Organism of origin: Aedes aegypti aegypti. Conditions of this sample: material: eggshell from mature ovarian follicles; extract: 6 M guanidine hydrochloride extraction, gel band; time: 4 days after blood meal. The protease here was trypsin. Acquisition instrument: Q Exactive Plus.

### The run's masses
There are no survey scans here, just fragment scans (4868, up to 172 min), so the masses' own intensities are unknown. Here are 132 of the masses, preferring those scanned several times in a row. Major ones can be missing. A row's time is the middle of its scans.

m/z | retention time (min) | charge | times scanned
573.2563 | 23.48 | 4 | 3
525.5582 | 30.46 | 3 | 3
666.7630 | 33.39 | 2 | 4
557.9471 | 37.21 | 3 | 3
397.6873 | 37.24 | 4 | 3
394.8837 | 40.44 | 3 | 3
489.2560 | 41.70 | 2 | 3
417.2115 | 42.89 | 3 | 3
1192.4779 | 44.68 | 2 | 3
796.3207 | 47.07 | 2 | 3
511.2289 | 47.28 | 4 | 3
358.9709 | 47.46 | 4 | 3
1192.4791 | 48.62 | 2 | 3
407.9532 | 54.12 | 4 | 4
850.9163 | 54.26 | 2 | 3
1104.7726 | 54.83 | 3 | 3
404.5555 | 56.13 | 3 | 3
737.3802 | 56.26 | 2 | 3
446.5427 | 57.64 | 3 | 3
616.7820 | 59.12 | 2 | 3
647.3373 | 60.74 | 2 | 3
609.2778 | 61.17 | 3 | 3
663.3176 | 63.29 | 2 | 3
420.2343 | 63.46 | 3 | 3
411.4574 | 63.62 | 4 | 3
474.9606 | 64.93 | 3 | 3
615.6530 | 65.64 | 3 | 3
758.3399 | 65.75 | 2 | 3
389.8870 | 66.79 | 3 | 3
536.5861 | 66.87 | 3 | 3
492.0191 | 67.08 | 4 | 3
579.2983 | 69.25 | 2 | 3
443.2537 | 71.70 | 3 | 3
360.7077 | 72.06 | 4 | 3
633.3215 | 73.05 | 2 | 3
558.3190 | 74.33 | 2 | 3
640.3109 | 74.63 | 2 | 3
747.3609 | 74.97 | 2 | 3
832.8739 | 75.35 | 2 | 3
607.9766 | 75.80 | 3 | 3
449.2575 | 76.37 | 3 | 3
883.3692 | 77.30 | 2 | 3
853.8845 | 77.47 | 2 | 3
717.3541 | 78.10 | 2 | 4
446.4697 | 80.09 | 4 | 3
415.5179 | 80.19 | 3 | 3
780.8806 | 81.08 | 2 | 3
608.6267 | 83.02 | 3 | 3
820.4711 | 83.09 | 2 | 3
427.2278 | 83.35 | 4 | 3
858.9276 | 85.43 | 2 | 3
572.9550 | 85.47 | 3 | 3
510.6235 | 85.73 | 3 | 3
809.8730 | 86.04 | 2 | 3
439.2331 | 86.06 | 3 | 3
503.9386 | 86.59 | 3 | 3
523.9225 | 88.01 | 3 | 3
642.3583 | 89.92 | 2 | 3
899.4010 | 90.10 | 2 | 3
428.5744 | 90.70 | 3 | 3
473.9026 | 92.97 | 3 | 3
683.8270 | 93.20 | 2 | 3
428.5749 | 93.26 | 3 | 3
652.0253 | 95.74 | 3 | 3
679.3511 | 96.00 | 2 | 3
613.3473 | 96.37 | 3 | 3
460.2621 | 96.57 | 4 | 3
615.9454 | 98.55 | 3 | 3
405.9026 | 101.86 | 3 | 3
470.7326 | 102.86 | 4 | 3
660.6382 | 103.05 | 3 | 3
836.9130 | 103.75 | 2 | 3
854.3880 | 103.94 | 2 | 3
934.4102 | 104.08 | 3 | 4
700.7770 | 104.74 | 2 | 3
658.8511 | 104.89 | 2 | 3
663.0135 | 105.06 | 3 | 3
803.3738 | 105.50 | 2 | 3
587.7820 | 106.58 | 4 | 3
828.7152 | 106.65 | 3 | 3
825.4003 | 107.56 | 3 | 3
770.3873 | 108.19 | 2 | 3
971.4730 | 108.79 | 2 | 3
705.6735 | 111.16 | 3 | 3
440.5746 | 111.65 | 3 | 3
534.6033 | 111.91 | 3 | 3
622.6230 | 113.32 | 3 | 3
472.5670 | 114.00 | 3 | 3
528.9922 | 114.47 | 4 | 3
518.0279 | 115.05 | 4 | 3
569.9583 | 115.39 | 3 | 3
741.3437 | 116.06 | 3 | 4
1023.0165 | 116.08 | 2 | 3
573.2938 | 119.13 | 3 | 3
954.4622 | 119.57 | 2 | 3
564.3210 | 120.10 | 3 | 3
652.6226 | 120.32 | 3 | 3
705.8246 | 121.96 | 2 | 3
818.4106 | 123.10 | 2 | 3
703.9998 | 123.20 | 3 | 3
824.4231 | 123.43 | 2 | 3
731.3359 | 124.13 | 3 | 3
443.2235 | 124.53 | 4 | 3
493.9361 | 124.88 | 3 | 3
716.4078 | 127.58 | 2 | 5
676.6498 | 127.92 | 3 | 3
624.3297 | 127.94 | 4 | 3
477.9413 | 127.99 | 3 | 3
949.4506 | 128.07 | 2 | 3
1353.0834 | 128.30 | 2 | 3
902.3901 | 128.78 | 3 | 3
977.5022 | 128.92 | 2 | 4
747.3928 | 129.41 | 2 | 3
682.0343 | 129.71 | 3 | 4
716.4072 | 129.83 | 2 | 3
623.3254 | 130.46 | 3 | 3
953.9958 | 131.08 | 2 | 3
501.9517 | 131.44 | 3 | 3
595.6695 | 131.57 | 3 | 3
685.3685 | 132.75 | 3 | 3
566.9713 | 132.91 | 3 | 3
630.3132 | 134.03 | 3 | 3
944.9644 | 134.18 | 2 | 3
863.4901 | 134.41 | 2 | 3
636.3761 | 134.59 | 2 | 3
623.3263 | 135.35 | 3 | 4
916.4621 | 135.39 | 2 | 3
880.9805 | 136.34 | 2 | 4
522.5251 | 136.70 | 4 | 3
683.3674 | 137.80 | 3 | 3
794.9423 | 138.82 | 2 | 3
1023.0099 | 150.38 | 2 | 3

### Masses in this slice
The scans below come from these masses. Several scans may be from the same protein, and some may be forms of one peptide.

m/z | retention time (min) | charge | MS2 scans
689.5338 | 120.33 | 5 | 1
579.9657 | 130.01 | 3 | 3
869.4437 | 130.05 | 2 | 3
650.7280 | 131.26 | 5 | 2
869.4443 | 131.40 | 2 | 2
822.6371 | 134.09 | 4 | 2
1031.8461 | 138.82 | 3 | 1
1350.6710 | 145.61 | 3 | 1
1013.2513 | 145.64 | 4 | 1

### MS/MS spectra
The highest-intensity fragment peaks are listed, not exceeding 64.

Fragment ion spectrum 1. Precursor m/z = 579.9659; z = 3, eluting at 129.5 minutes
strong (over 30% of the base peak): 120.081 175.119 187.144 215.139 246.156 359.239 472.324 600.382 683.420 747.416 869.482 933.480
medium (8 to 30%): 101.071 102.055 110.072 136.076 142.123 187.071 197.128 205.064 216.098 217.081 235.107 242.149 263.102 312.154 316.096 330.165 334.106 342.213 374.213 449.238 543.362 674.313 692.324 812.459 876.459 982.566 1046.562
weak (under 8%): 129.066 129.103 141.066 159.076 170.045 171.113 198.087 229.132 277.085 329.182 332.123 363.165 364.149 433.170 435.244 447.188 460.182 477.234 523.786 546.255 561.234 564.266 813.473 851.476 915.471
Identified fragments: 600.382: y6, 472.324: y4, 869.482: y9-CH4SO, 933.480: y9, 187.144: a2, 359.239: y3, 120.081: imm F, 747.416: y7, 215.139: b2, 175.119: y1, 246.156: y2, 683.420: y7-CH4SO, 235.107: internal FS, 216.098: internal SQ, 342.213: y3-NH3, 543.362: y5, 692.324: b6, 187.071: internal GE, 263.102: internal DF, 330.165: b3, 1046.562: y10, 101.071: imm Q, 312.154: b3-H2O, 374.213: y7++, 982.566: y10-CH4SO, 334.106: internal GEM[Oxidation], 102.055: imm E, 812.459: y8-CH4SO, 316.096: internal GEM[Oxidation]-H2O, 449.238: a4, 876.459: y8, 217.081: internal TD, 674.313: b6-H2O, 197.128: b2-H2O, 242.149: internal QL, 205.064: internal M[Oxidation]G, 364.149: internal TDF, 477.234: b4, 546.255: b5-H2O, 329.182: internal SQL, 159.076: internal GE-CO, 523.786: y10++, 363.165: internal FSQ, 198.087: internal SQ-H2O, 915.471: y9-H2O, 564.266: b5, 129.066: internal GA, 229.132: y2-NH3, 171.113: internal LG, 277.085: internal EM[Oxidation], 447.188: internal LGEM[Oxidation]
Plausible peptides:
* ITDFSQLGEM[Oxidation]GALLAR - 99%

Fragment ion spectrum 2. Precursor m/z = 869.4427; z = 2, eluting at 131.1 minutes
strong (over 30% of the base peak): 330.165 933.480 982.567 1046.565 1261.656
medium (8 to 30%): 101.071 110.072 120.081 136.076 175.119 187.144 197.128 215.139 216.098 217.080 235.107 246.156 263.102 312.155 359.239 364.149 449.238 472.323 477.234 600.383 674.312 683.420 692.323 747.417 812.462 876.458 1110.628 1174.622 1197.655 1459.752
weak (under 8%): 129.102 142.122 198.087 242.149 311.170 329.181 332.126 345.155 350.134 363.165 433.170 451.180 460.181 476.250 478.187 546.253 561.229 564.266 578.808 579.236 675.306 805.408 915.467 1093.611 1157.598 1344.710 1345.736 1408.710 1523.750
The same neutral mass as scan 1, in a different charge state, but 2 min later. Recurring here: scan 1's y2, y3, y4, y6, y7, y8, y9 and y10.
Identified fragments: 933.480: y9, 1046.565: y10, 330.165: b3, 982.567: y10-CH4SO, 1261.656: y12, 1197.655: y12-CH4SO, 120.081: imm F, 312.155: b3-H2O, 246.156: y2, 600.383: y6, 175.119: y1, 215.139: b2, 359.239: y3, 1174.622: y11, 449.238: a4, 187.144: a2, 747.417: y7, 235.107: internal FS, 1110.628: y11-CH4SO, 692.323: b6, 472.323: y4, 876.458: y8, 216.098: internal SQ, 263.102: internal DF, 812.462: y8-CH4SO, 683.420: y7-CH4SO, 674.312: b6-H2O, 364.149: internal TDF, 197.128: b2-H2O, 101.071: imm Q, 1459.752: y14-CH4SO, 217.080: internal TD, 477.234: b4, 1523.750: y14, 564.266: b5, 546.253: b5-H2O, 363.165: internal FSQ, 1157.598: y11-NH3, 311.170: internal SQL-H2O, 805.408: b7, 350.134: internal DFS, 451.180: internal TDFS, 329.181: internal SQL, 242.149: internal QL, 198.087: internal SQ-H2O, 345.155: internal FSQ-H2O, 915.467: y9-H2O, 332.126: internal DFS-H2O, 476.250: internal FSQL, 578.808: y11-H2O++
Plausible peptides:
* ITDFSQLGEM[Oxidation]GALLAR - 99%

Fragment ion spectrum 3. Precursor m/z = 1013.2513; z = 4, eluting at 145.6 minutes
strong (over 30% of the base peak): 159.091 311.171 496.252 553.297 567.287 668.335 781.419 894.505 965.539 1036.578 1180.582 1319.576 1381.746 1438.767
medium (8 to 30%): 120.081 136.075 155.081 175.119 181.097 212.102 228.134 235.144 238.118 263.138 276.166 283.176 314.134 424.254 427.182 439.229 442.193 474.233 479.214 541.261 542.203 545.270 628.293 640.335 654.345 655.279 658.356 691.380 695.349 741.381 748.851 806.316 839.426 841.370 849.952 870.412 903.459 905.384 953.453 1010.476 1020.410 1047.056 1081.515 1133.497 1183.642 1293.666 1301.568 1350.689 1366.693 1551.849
Identified fragments: 668.335: y6, 781.419: y7, 496.252: y4, 1438.767: y14, 567.287: y5, 159.091: imm W, 965.539: y9, 1381.746: y13, 1319.576: b11, 894.505: y8, 1036.578: y10, 553.297: internal PGGVLE, 311.171: internal PGGV, 212.102: internal PGG, 1551.849: y15, 1133.497: b10, 541.261: internal PTDGAV, 439.229: y3, 235.144: a2, 424.254: internal PGGVL, 120.081: imm F, 263.138: b2, 1183.642: y11, 276.166: y2, 442.193: internal PTDGA, 1301.568: b11-H2O, 136.075: imm Y, 905.384: b8, 175.119: y1, 314.134: internal ESP, 1020.410: b9, 691.380: y13++, 806.316: b7, 155.081: internal PG, 427.182: internal PDDV, 479.214: b4, 228.134: internal GAV
Plausible peptides:
* VYESPDDVDLWPGGVLESPTDGAVIGPTFAALLTAGYTR - 99%

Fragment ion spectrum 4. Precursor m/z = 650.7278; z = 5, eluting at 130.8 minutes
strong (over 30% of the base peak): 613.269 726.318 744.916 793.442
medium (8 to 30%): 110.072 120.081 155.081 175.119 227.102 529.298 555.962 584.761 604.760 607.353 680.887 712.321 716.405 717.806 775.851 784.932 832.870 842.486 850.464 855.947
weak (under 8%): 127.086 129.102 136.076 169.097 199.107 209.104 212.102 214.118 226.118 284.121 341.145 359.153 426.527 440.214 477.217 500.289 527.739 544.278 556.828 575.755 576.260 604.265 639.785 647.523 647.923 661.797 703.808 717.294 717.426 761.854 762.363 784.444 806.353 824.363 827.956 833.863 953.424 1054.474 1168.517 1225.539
Identified fragments: 793.442: y14++, 726.318: b12++, 744.916: y13++, 613.269: b10++, 529.298: y14+++, 716.405: y12++, 680.887: y11++, 607.353: y10++, 850.464: y15++, 110.072: imm H, 717.806: b12-NH3++, 604.760: b10-NH3++, 120.081: imm F, 155.081: internal GP, 775.851: b13++, 227.102: internal PE, 175.119: y1, 784.932: y14-NH3++, 832.870: b14++, 584.761: b9++, 1225.539: b10, 1168.517: b9, 226.118: internal PGA, 953.424: b7, 824.363: b14-NH3++, 661.797: b11++, 604.265: b10-H2O++, 209.104: b2, 806.353: b6, 556.828: y9++, 136.076: imm Y, 284.121: internal GPE, 440.214: internal PEVN, 500.289: y8++, 527.739: b8++, 214.118: internal VN, 1054.474: b8, 784.444: y14-H2O++, 199.107: internal PE-CO, 477.217: b7++, 127.086: internal GP-CO, 576.260: b9-H2O++ M+1, 212.102: internal NP, 575.755: b9-H2O++
Plausible peptides:
* HADRYYFTNGPEVNPGAFTLQQLGEIRR - 99%

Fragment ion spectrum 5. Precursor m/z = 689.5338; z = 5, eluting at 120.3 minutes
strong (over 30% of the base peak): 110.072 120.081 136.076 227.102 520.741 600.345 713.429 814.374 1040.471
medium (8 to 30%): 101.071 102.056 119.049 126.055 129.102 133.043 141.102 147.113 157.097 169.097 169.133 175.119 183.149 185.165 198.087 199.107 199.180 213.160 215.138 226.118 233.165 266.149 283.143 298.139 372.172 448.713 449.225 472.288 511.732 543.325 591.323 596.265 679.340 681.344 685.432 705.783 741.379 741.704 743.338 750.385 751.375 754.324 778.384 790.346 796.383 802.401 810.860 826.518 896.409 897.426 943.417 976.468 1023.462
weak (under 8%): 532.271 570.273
Identified fragments: 120.081: imm F, 600.345: b6, 136.076: imm Y, 713.429: b7, 520.741: y9++, 110.072: imm H, 1040.471: y9, 814.374: y7, 227.102: internal PE, 976.468: y9-CH4SO, 826.518: b8, 129.102: y1-H2O, 472.288: b4, 743.338: y6, 596.265: y5, 199.107: internal PE-CO, 685.432: a7, 778.384: b20+++, 943.417: y8, 679.340: y6-CH4SO, 298.139: internal APE, 147.113: y1, 133.043: imm C(cam), 169.097: internal AP, 101.071: imm Q, 543.325: b5, 372.172: y6++, 141.102: internal AP-CO, 215.138: internal TL, 511.732: y9-H2O++, 681.344: b18+++, 102.056: imm E, 532.271: y5-CH4SO
Plausible peptides:
* RTTLAGIIC[Carbamidomethyl]ANVDHKEDFYQAPEAFM[Oxidation]QSSK - 90%

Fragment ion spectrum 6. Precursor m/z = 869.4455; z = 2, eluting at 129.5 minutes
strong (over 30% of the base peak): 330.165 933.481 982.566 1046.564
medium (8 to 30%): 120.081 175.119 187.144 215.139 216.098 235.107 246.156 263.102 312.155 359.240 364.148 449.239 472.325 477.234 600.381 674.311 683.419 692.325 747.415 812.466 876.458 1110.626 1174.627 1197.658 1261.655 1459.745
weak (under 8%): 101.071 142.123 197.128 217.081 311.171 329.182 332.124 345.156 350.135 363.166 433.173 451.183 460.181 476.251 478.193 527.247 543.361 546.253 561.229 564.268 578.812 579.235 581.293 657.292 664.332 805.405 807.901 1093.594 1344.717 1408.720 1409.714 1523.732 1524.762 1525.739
The same neutral mass as scan 1, in a different charge state and at about the same time. Shared peaks include scan 1's y3, y4, y5, y6, y7, y8, y9 and y10.
Identified fragments: 933.481: y9, 1046.564: y10, 330.165: b3, 982.566: y10-CH4SO, 1261.655: y12, 600.381: y6, 246.156: y2, 312.155: b3-H2O, 359.240: y3, 1197.658: y12-CH4SO, 215.139: b2, 472.325: y4, 175.119: y1, 120.081: imm F, 747.415: y7, 1110.626: y11-CH4SO, 1174.627: y11, 187.144: a2, 449.239: a4, 235.107: internal FS, 692.325: b6, 876.458: y8, 216.098: internal SQ, 683.419: y7-CH4SO, 674.311: b6-H2O, 263.102: internal DF, 812.466: y8-CH4SO, 364.148: internal TDF, 477.234: b4, 1459.745: y14-CH4SO, 197.128: b2-H2O, 101.071: imm Q, 329.182: internal SQL, 217.081: internal TD, 546.253: b5-H2O, 363.166: internal FSQ, 1409.714: y13 M+1, 1408.720: y13, 805.405: b7, 476.251: internal FSQL, 451.183: internal TDFS, 311.171: internal SQL-H2O, 564.268: b5, 332.124: internal DFS-H2O, 1344.717: y13-CH4SO, 345.156: internal FSQ-H2O, 350.135: internal DFS, 543.361: y5, 664.332: a6, 578.812: y11-H2O++, 478.193: internal DFSQ
Plausible peptides:
* ITDFSQLGEM[Oxidation]GALLAR - 99%

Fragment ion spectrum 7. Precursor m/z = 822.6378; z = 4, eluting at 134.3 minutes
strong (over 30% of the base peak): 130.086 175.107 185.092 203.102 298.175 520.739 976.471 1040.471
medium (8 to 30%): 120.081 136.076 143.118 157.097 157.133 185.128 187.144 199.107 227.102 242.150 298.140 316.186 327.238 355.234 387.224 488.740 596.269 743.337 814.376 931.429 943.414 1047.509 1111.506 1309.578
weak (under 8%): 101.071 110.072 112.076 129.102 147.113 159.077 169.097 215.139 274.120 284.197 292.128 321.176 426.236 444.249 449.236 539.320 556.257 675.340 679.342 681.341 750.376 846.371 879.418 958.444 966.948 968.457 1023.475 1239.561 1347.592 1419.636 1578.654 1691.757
Compared with scan 5, the neutral mass is about 156.11 Da lighter. The peaks in common include scan 5's y1, y5, y6, y7, y8, y9 and y9++. Shifted by that mass: that scan's b4 to 316.186 (b3 here), b5 to 387.224 (b4 here).
Identified fragments: 1040.471: y9, 520.739: y9++, 298.175: b3-H2O, 203.102: b2, 175.107: a2, 976.471: y9-CH4SO, 130.086: y1-NH3, 185.092: b2-H2O, 242.150: internal LAG, 136.076: imm Y, 1111.506: y10, 814.376: y7, 120.081: imm F, 316.186: b3, 355.234: internal LAGI, 227.102: internal PE, 743.337: y6, 943.414: y8, 1047.509: y10-CH4SO, 185.128: internal LA, 187.144: internal TL-CO, 488.740: y9-CH4SO++, 199.107: internal PE-CO, 298.140: internal APE, 596.269: y5, 387.224: b4, 157.133: internal LA-CO, 750.376: y7-CH4SO, 110.072: imm H, 556.257: y10++, 101.071: imm Q, 129.102: y1-H2O, 426.236: b5-H2O, 215.139: internal TL, 1239.561: y11, 147.113: y1, 321.176: y3, 274.120: internal IC[Carbamidomethyl], 449.236: y4, 284.197: internal GII, 539.320: b6-H2O, 879.418: y8-CH4SO, 444.249: b5, 292.128: internal YQ, 169.097: internal AP, 679.342: y6-CH4SO
Plausible peptides:
* TTLAGIIC[Carbamidomethyl]ANVDHKEDFYQAPEAFM[Oxidation]QSSK - 99%

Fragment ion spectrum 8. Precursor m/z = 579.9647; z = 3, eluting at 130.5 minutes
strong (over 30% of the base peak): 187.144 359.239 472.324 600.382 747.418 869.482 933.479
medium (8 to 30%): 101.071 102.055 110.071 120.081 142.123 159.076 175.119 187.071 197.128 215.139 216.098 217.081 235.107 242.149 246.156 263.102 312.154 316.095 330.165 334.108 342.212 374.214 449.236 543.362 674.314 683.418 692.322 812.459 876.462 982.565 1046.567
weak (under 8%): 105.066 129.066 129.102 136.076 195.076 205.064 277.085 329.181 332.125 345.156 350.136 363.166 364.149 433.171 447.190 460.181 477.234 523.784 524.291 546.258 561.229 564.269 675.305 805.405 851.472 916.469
The same neutral mass as scan 2, at another charge. Shared peaks include that scan's y2, y3, y4, y6, y7, y8, y9 and y10.
Identified fragments: 600.382: y6, 472.324: y4, 869.482: y9-CH4SO, 933.479: y9, 187.144: a2, 359.239: y3, 747.418: y7, 683.418: y7-CH4SO, 120.081: imm F, 215.139: b2, 246.156: y2, 175.119: y1, 216.098: internal SQ, 543.362: y5, 235.107: internal FS, 692.322: b6, 342.212: y3-NH3, 187.071: internal GE, 982.565: y10-CH4SO, 330.165: b3, 263.102: internal DF, 1046.567: y10, 812.459: y8-CH4SO, 102.055: imm E, 334.108: internal GEM[Oxidation], 449.236: a4, 101.071: imm Q, 217.081: internal TD, 312.154: b3-H2O, 876.462: y8, 674.314: b6-H2O, 197.128: b2-H2O, 374.214: y7++, 316.095: internal GEM[Oxidation]-H2O, 242.149: internal QL, 159.076: internal GE-CO, 364.149: internal TDF, 675.305: b6-NH3, 477.234: b4, 363.166: internal FSQ, 205.064: internal M[Oxidation]G, 546.258: b5-H2O, 345.156: internal FSQ-H2O, 277.085: internal EM[Oxidation], 564.269: b5, 447.190: internal LGEM[Oxidation], 129.066: internal GA, 332.125: internal DFS-H2O, 329.181: internal SQL, 805.405: b7, 524.291: y10++ M+1, 350.136: internal DFS, 523.784: y10++
Plausible peptides:
* ITDFSQLGEM[Oxidation]GALLAR - 99%

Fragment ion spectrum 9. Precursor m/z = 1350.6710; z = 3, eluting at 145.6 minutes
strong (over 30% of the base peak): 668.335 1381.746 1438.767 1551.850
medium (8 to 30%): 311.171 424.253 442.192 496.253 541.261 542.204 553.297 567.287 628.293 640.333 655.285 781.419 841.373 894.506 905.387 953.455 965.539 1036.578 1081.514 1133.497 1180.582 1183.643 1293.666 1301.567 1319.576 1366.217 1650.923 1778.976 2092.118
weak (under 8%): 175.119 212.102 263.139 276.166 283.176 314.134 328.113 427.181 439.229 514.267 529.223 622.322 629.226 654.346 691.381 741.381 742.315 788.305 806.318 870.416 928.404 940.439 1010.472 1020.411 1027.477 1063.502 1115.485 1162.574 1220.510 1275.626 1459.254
Same neutral mass as scan 3, in a different charge state and at about the same time. Shared peaks include that scan's y8, y9, y10, y11, y13, y13++, y14 and y15.
Identified fragments: 1438.767: y14, 1381.746: y13, 1551.850: y15, 668.335: y6, 1319.576: b11, 781.419: y7, 1366.217: y28++, 965.539: y9, 496.253: y4, 567.287: y5, 553.297: internal PGGVLE, 1036.578: y10, 542.204: internal PDDVD, 894.506: y8, 311.171: internal PGGV, 1650.923: y16, 1133.497: b10, 541.261: internal PTDGAV, 424.253: internal PGGVL, 1301.567: b11-H2O, 1183.643: y11, 905.387: b8, 1778.976: y18, 442.192: internal PTDGA, 2092.118: y21, 427.181: internal PDDV, 328.113: internal PDD, 276.166: y2, 806.318: b7, 175.119: y1, 439.229: y3, 314.134: internal ESP, 788.305: b7-H2O, 1115.485: b10-H2O, 1020.411: b9, 514.267: internal VDLW, 691.381: y13++, 263.139: b2, 212.102: internal PGG, 1459.254: y29++
Plausible peptides:
* VYESPDDVDLWPGGVLESPTDGAVIGPTFAALLTAGYTR - 99%

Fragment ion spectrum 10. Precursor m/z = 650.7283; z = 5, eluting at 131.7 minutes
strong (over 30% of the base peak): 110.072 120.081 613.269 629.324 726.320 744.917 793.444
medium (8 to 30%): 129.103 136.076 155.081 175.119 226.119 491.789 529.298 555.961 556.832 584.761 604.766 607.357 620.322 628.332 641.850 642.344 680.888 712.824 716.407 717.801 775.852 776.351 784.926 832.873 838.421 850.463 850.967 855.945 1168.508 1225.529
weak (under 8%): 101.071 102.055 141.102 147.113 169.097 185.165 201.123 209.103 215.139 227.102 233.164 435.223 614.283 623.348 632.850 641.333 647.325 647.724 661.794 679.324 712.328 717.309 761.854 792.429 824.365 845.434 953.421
The same precursor as scan 4. Shared peaks include that scan's y9++, y10++, y11++, y12++, y13++, y14++, y14+++ and y15++.
Identified fragments: 793.444: y14++, 726.320: b12++, 613.269: b10++, 744.917: y13++, 120.081: imm F, 110.072: imm H, 136.076: imm Y, 529.298: y14+++, 716.407: y12++, 680.888: y11++, 175.119: y1, 850.967: y15++ M+1, 607.357: y10++, 155.081: internal GP, 850.463: y15++, 584.761: b9++, 776.351: b13++ M+1, 717.801: b12-NH3++, 775.852: b13++, 832.873: b14++, 784.926: y14-NH3++, 226.119: internal PGA, 1168.508: b9, 1225.529: b10, 556.832: y9++, 824.365: b14-NH3++, 227.102: internal PE, 647.325: prec-NH3^5, 953.421: b7, 209.103: b2, 717.309: b12-H2O++, 102.055: imm E, 101.071: imm Q, 661.794: b11++, 215.139: internal TL
Plausible peptides:
* HADRYYFTNGPEVNPGAFTLQQLGEIRR - 99%

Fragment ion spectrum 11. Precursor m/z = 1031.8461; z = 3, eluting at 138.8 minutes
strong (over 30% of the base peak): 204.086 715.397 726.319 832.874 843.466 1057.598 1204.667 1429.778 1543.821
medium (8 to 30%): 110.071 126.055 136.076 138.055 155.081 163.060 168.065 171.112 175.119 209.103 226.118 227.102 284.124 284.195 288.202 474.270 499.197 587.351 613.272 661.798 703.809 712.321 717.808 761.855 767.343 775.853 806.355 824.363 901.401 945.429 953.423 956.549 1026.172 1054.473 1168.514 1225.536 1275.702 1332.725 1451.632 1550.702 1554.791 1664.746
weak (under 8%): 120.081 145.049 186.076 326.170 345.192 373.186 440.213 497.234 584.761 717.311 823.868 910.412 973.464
Against scan 4, the neutral mass is about 156.09 Da lighter. The peaks in common include that scan's b9++, b10, b10++, b11++, b12++, b13++, b14++ and y1.
Identified fragments: 1429.778: y13, 726.319: b12++, 832.874: b14++, 1204.667: y10, 1057.598: y9, 1543.821: y14, 843.466: y7, 613.272: b10++, 956.549: y8, 1664.746: b14, 775.853: b13++, 717.808: b12-NH3++, 110.071: imm H, 474.270: y4, 1168.514: b9, 288.202: y2, 1225.536: b10, 1332.725: y12, 824.363: b14-NH3++, 1275.702: y11, 1451.632: b12, 953.423: b7, 806.355: b6, 587.351: y5, 209.103: b2, 226.118: internal PGA, 175.119: y1, 1550.702: b13, 767.343: b13-NH3++, 227.102: internal PE, 155.081: internal GP, 1054.473: b8, 661.798: b11++, 284.124: internal GPE, 945.429: b17++, 136.076: imm Y, 901.401: b16-NH3++, 1026.172: prec-NH3+++, 171.112: internal LG, 440.213: internal PEVN, 584.761: b9++, 717.311: b12-H2O++, 823.868: b14-H2O++, 326.170: internal PEV, 120.081: imm F, 373.186: internal PGAF
Plausible peptides:
* HADRYYFTNGPEVNPGAFTLQQLGEIR - 99%

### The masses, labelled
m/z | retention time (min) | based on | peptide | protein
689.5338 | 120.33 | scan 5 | RTTLAGIIC[Carbamidomethyl]ANVDHKEDFYQAPEAFM[Oxidation]QSSK | Uncharacterized protein (A0A1S4F7G0)
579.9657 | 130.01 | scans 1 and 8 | ITDFSQLGEM[Oxidation]GALLAR | Uncharacterized protein (A0A1S4F7G0)
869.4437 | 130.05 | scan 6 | ITDFSQLGEM[Oxidation]GALLAR | Uncharacterized protein (A0A1S4F7G0)
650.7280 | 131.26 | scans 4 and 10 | HADRYYFTNGPEVNPGAFTLQQLGEIRR | Uncharacterized protein (A0A1S4F7G0)
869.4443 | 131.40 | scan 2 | ITDFSQLGEM[Oxidation]GALLAR | Uncharacterized protein (A0A1S4F7G0)
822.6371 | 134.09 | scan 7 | TTLAGIIC[Carbamidomethyl]ANVDHKEDFYQAPEAFM[Oxidation]QSSK | Uncharacterized protein (A0A1S4F7G0)
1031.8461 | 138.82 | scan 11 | HADRYYFTNGPEVNPGAFTLQQLGEIR | Uncharacterized protein (A0A1S4F7G0)
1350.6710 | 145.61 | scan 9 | VYESPDDVDLWPGGVLESPTDGAVIGPTFAALLTAGYTR | Uncharacterized protein (A0A1S4F7G0)
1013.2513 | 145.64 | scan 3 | VYESPDDVDLWPGGVLESPTDGAVIGPTFAALLTAGYTR | Uncharacterized protein (A0A1S4F7G0)

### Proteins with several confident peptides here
- Scans 1, 2, 3, 4, 5, 6, 7, 8, 9, 10 and 11: 6 peptides of Uncharacterized protein (5564679, A0A1S4F7G0). These scans cover residues 652-706 and 709-765 of its 788 residues.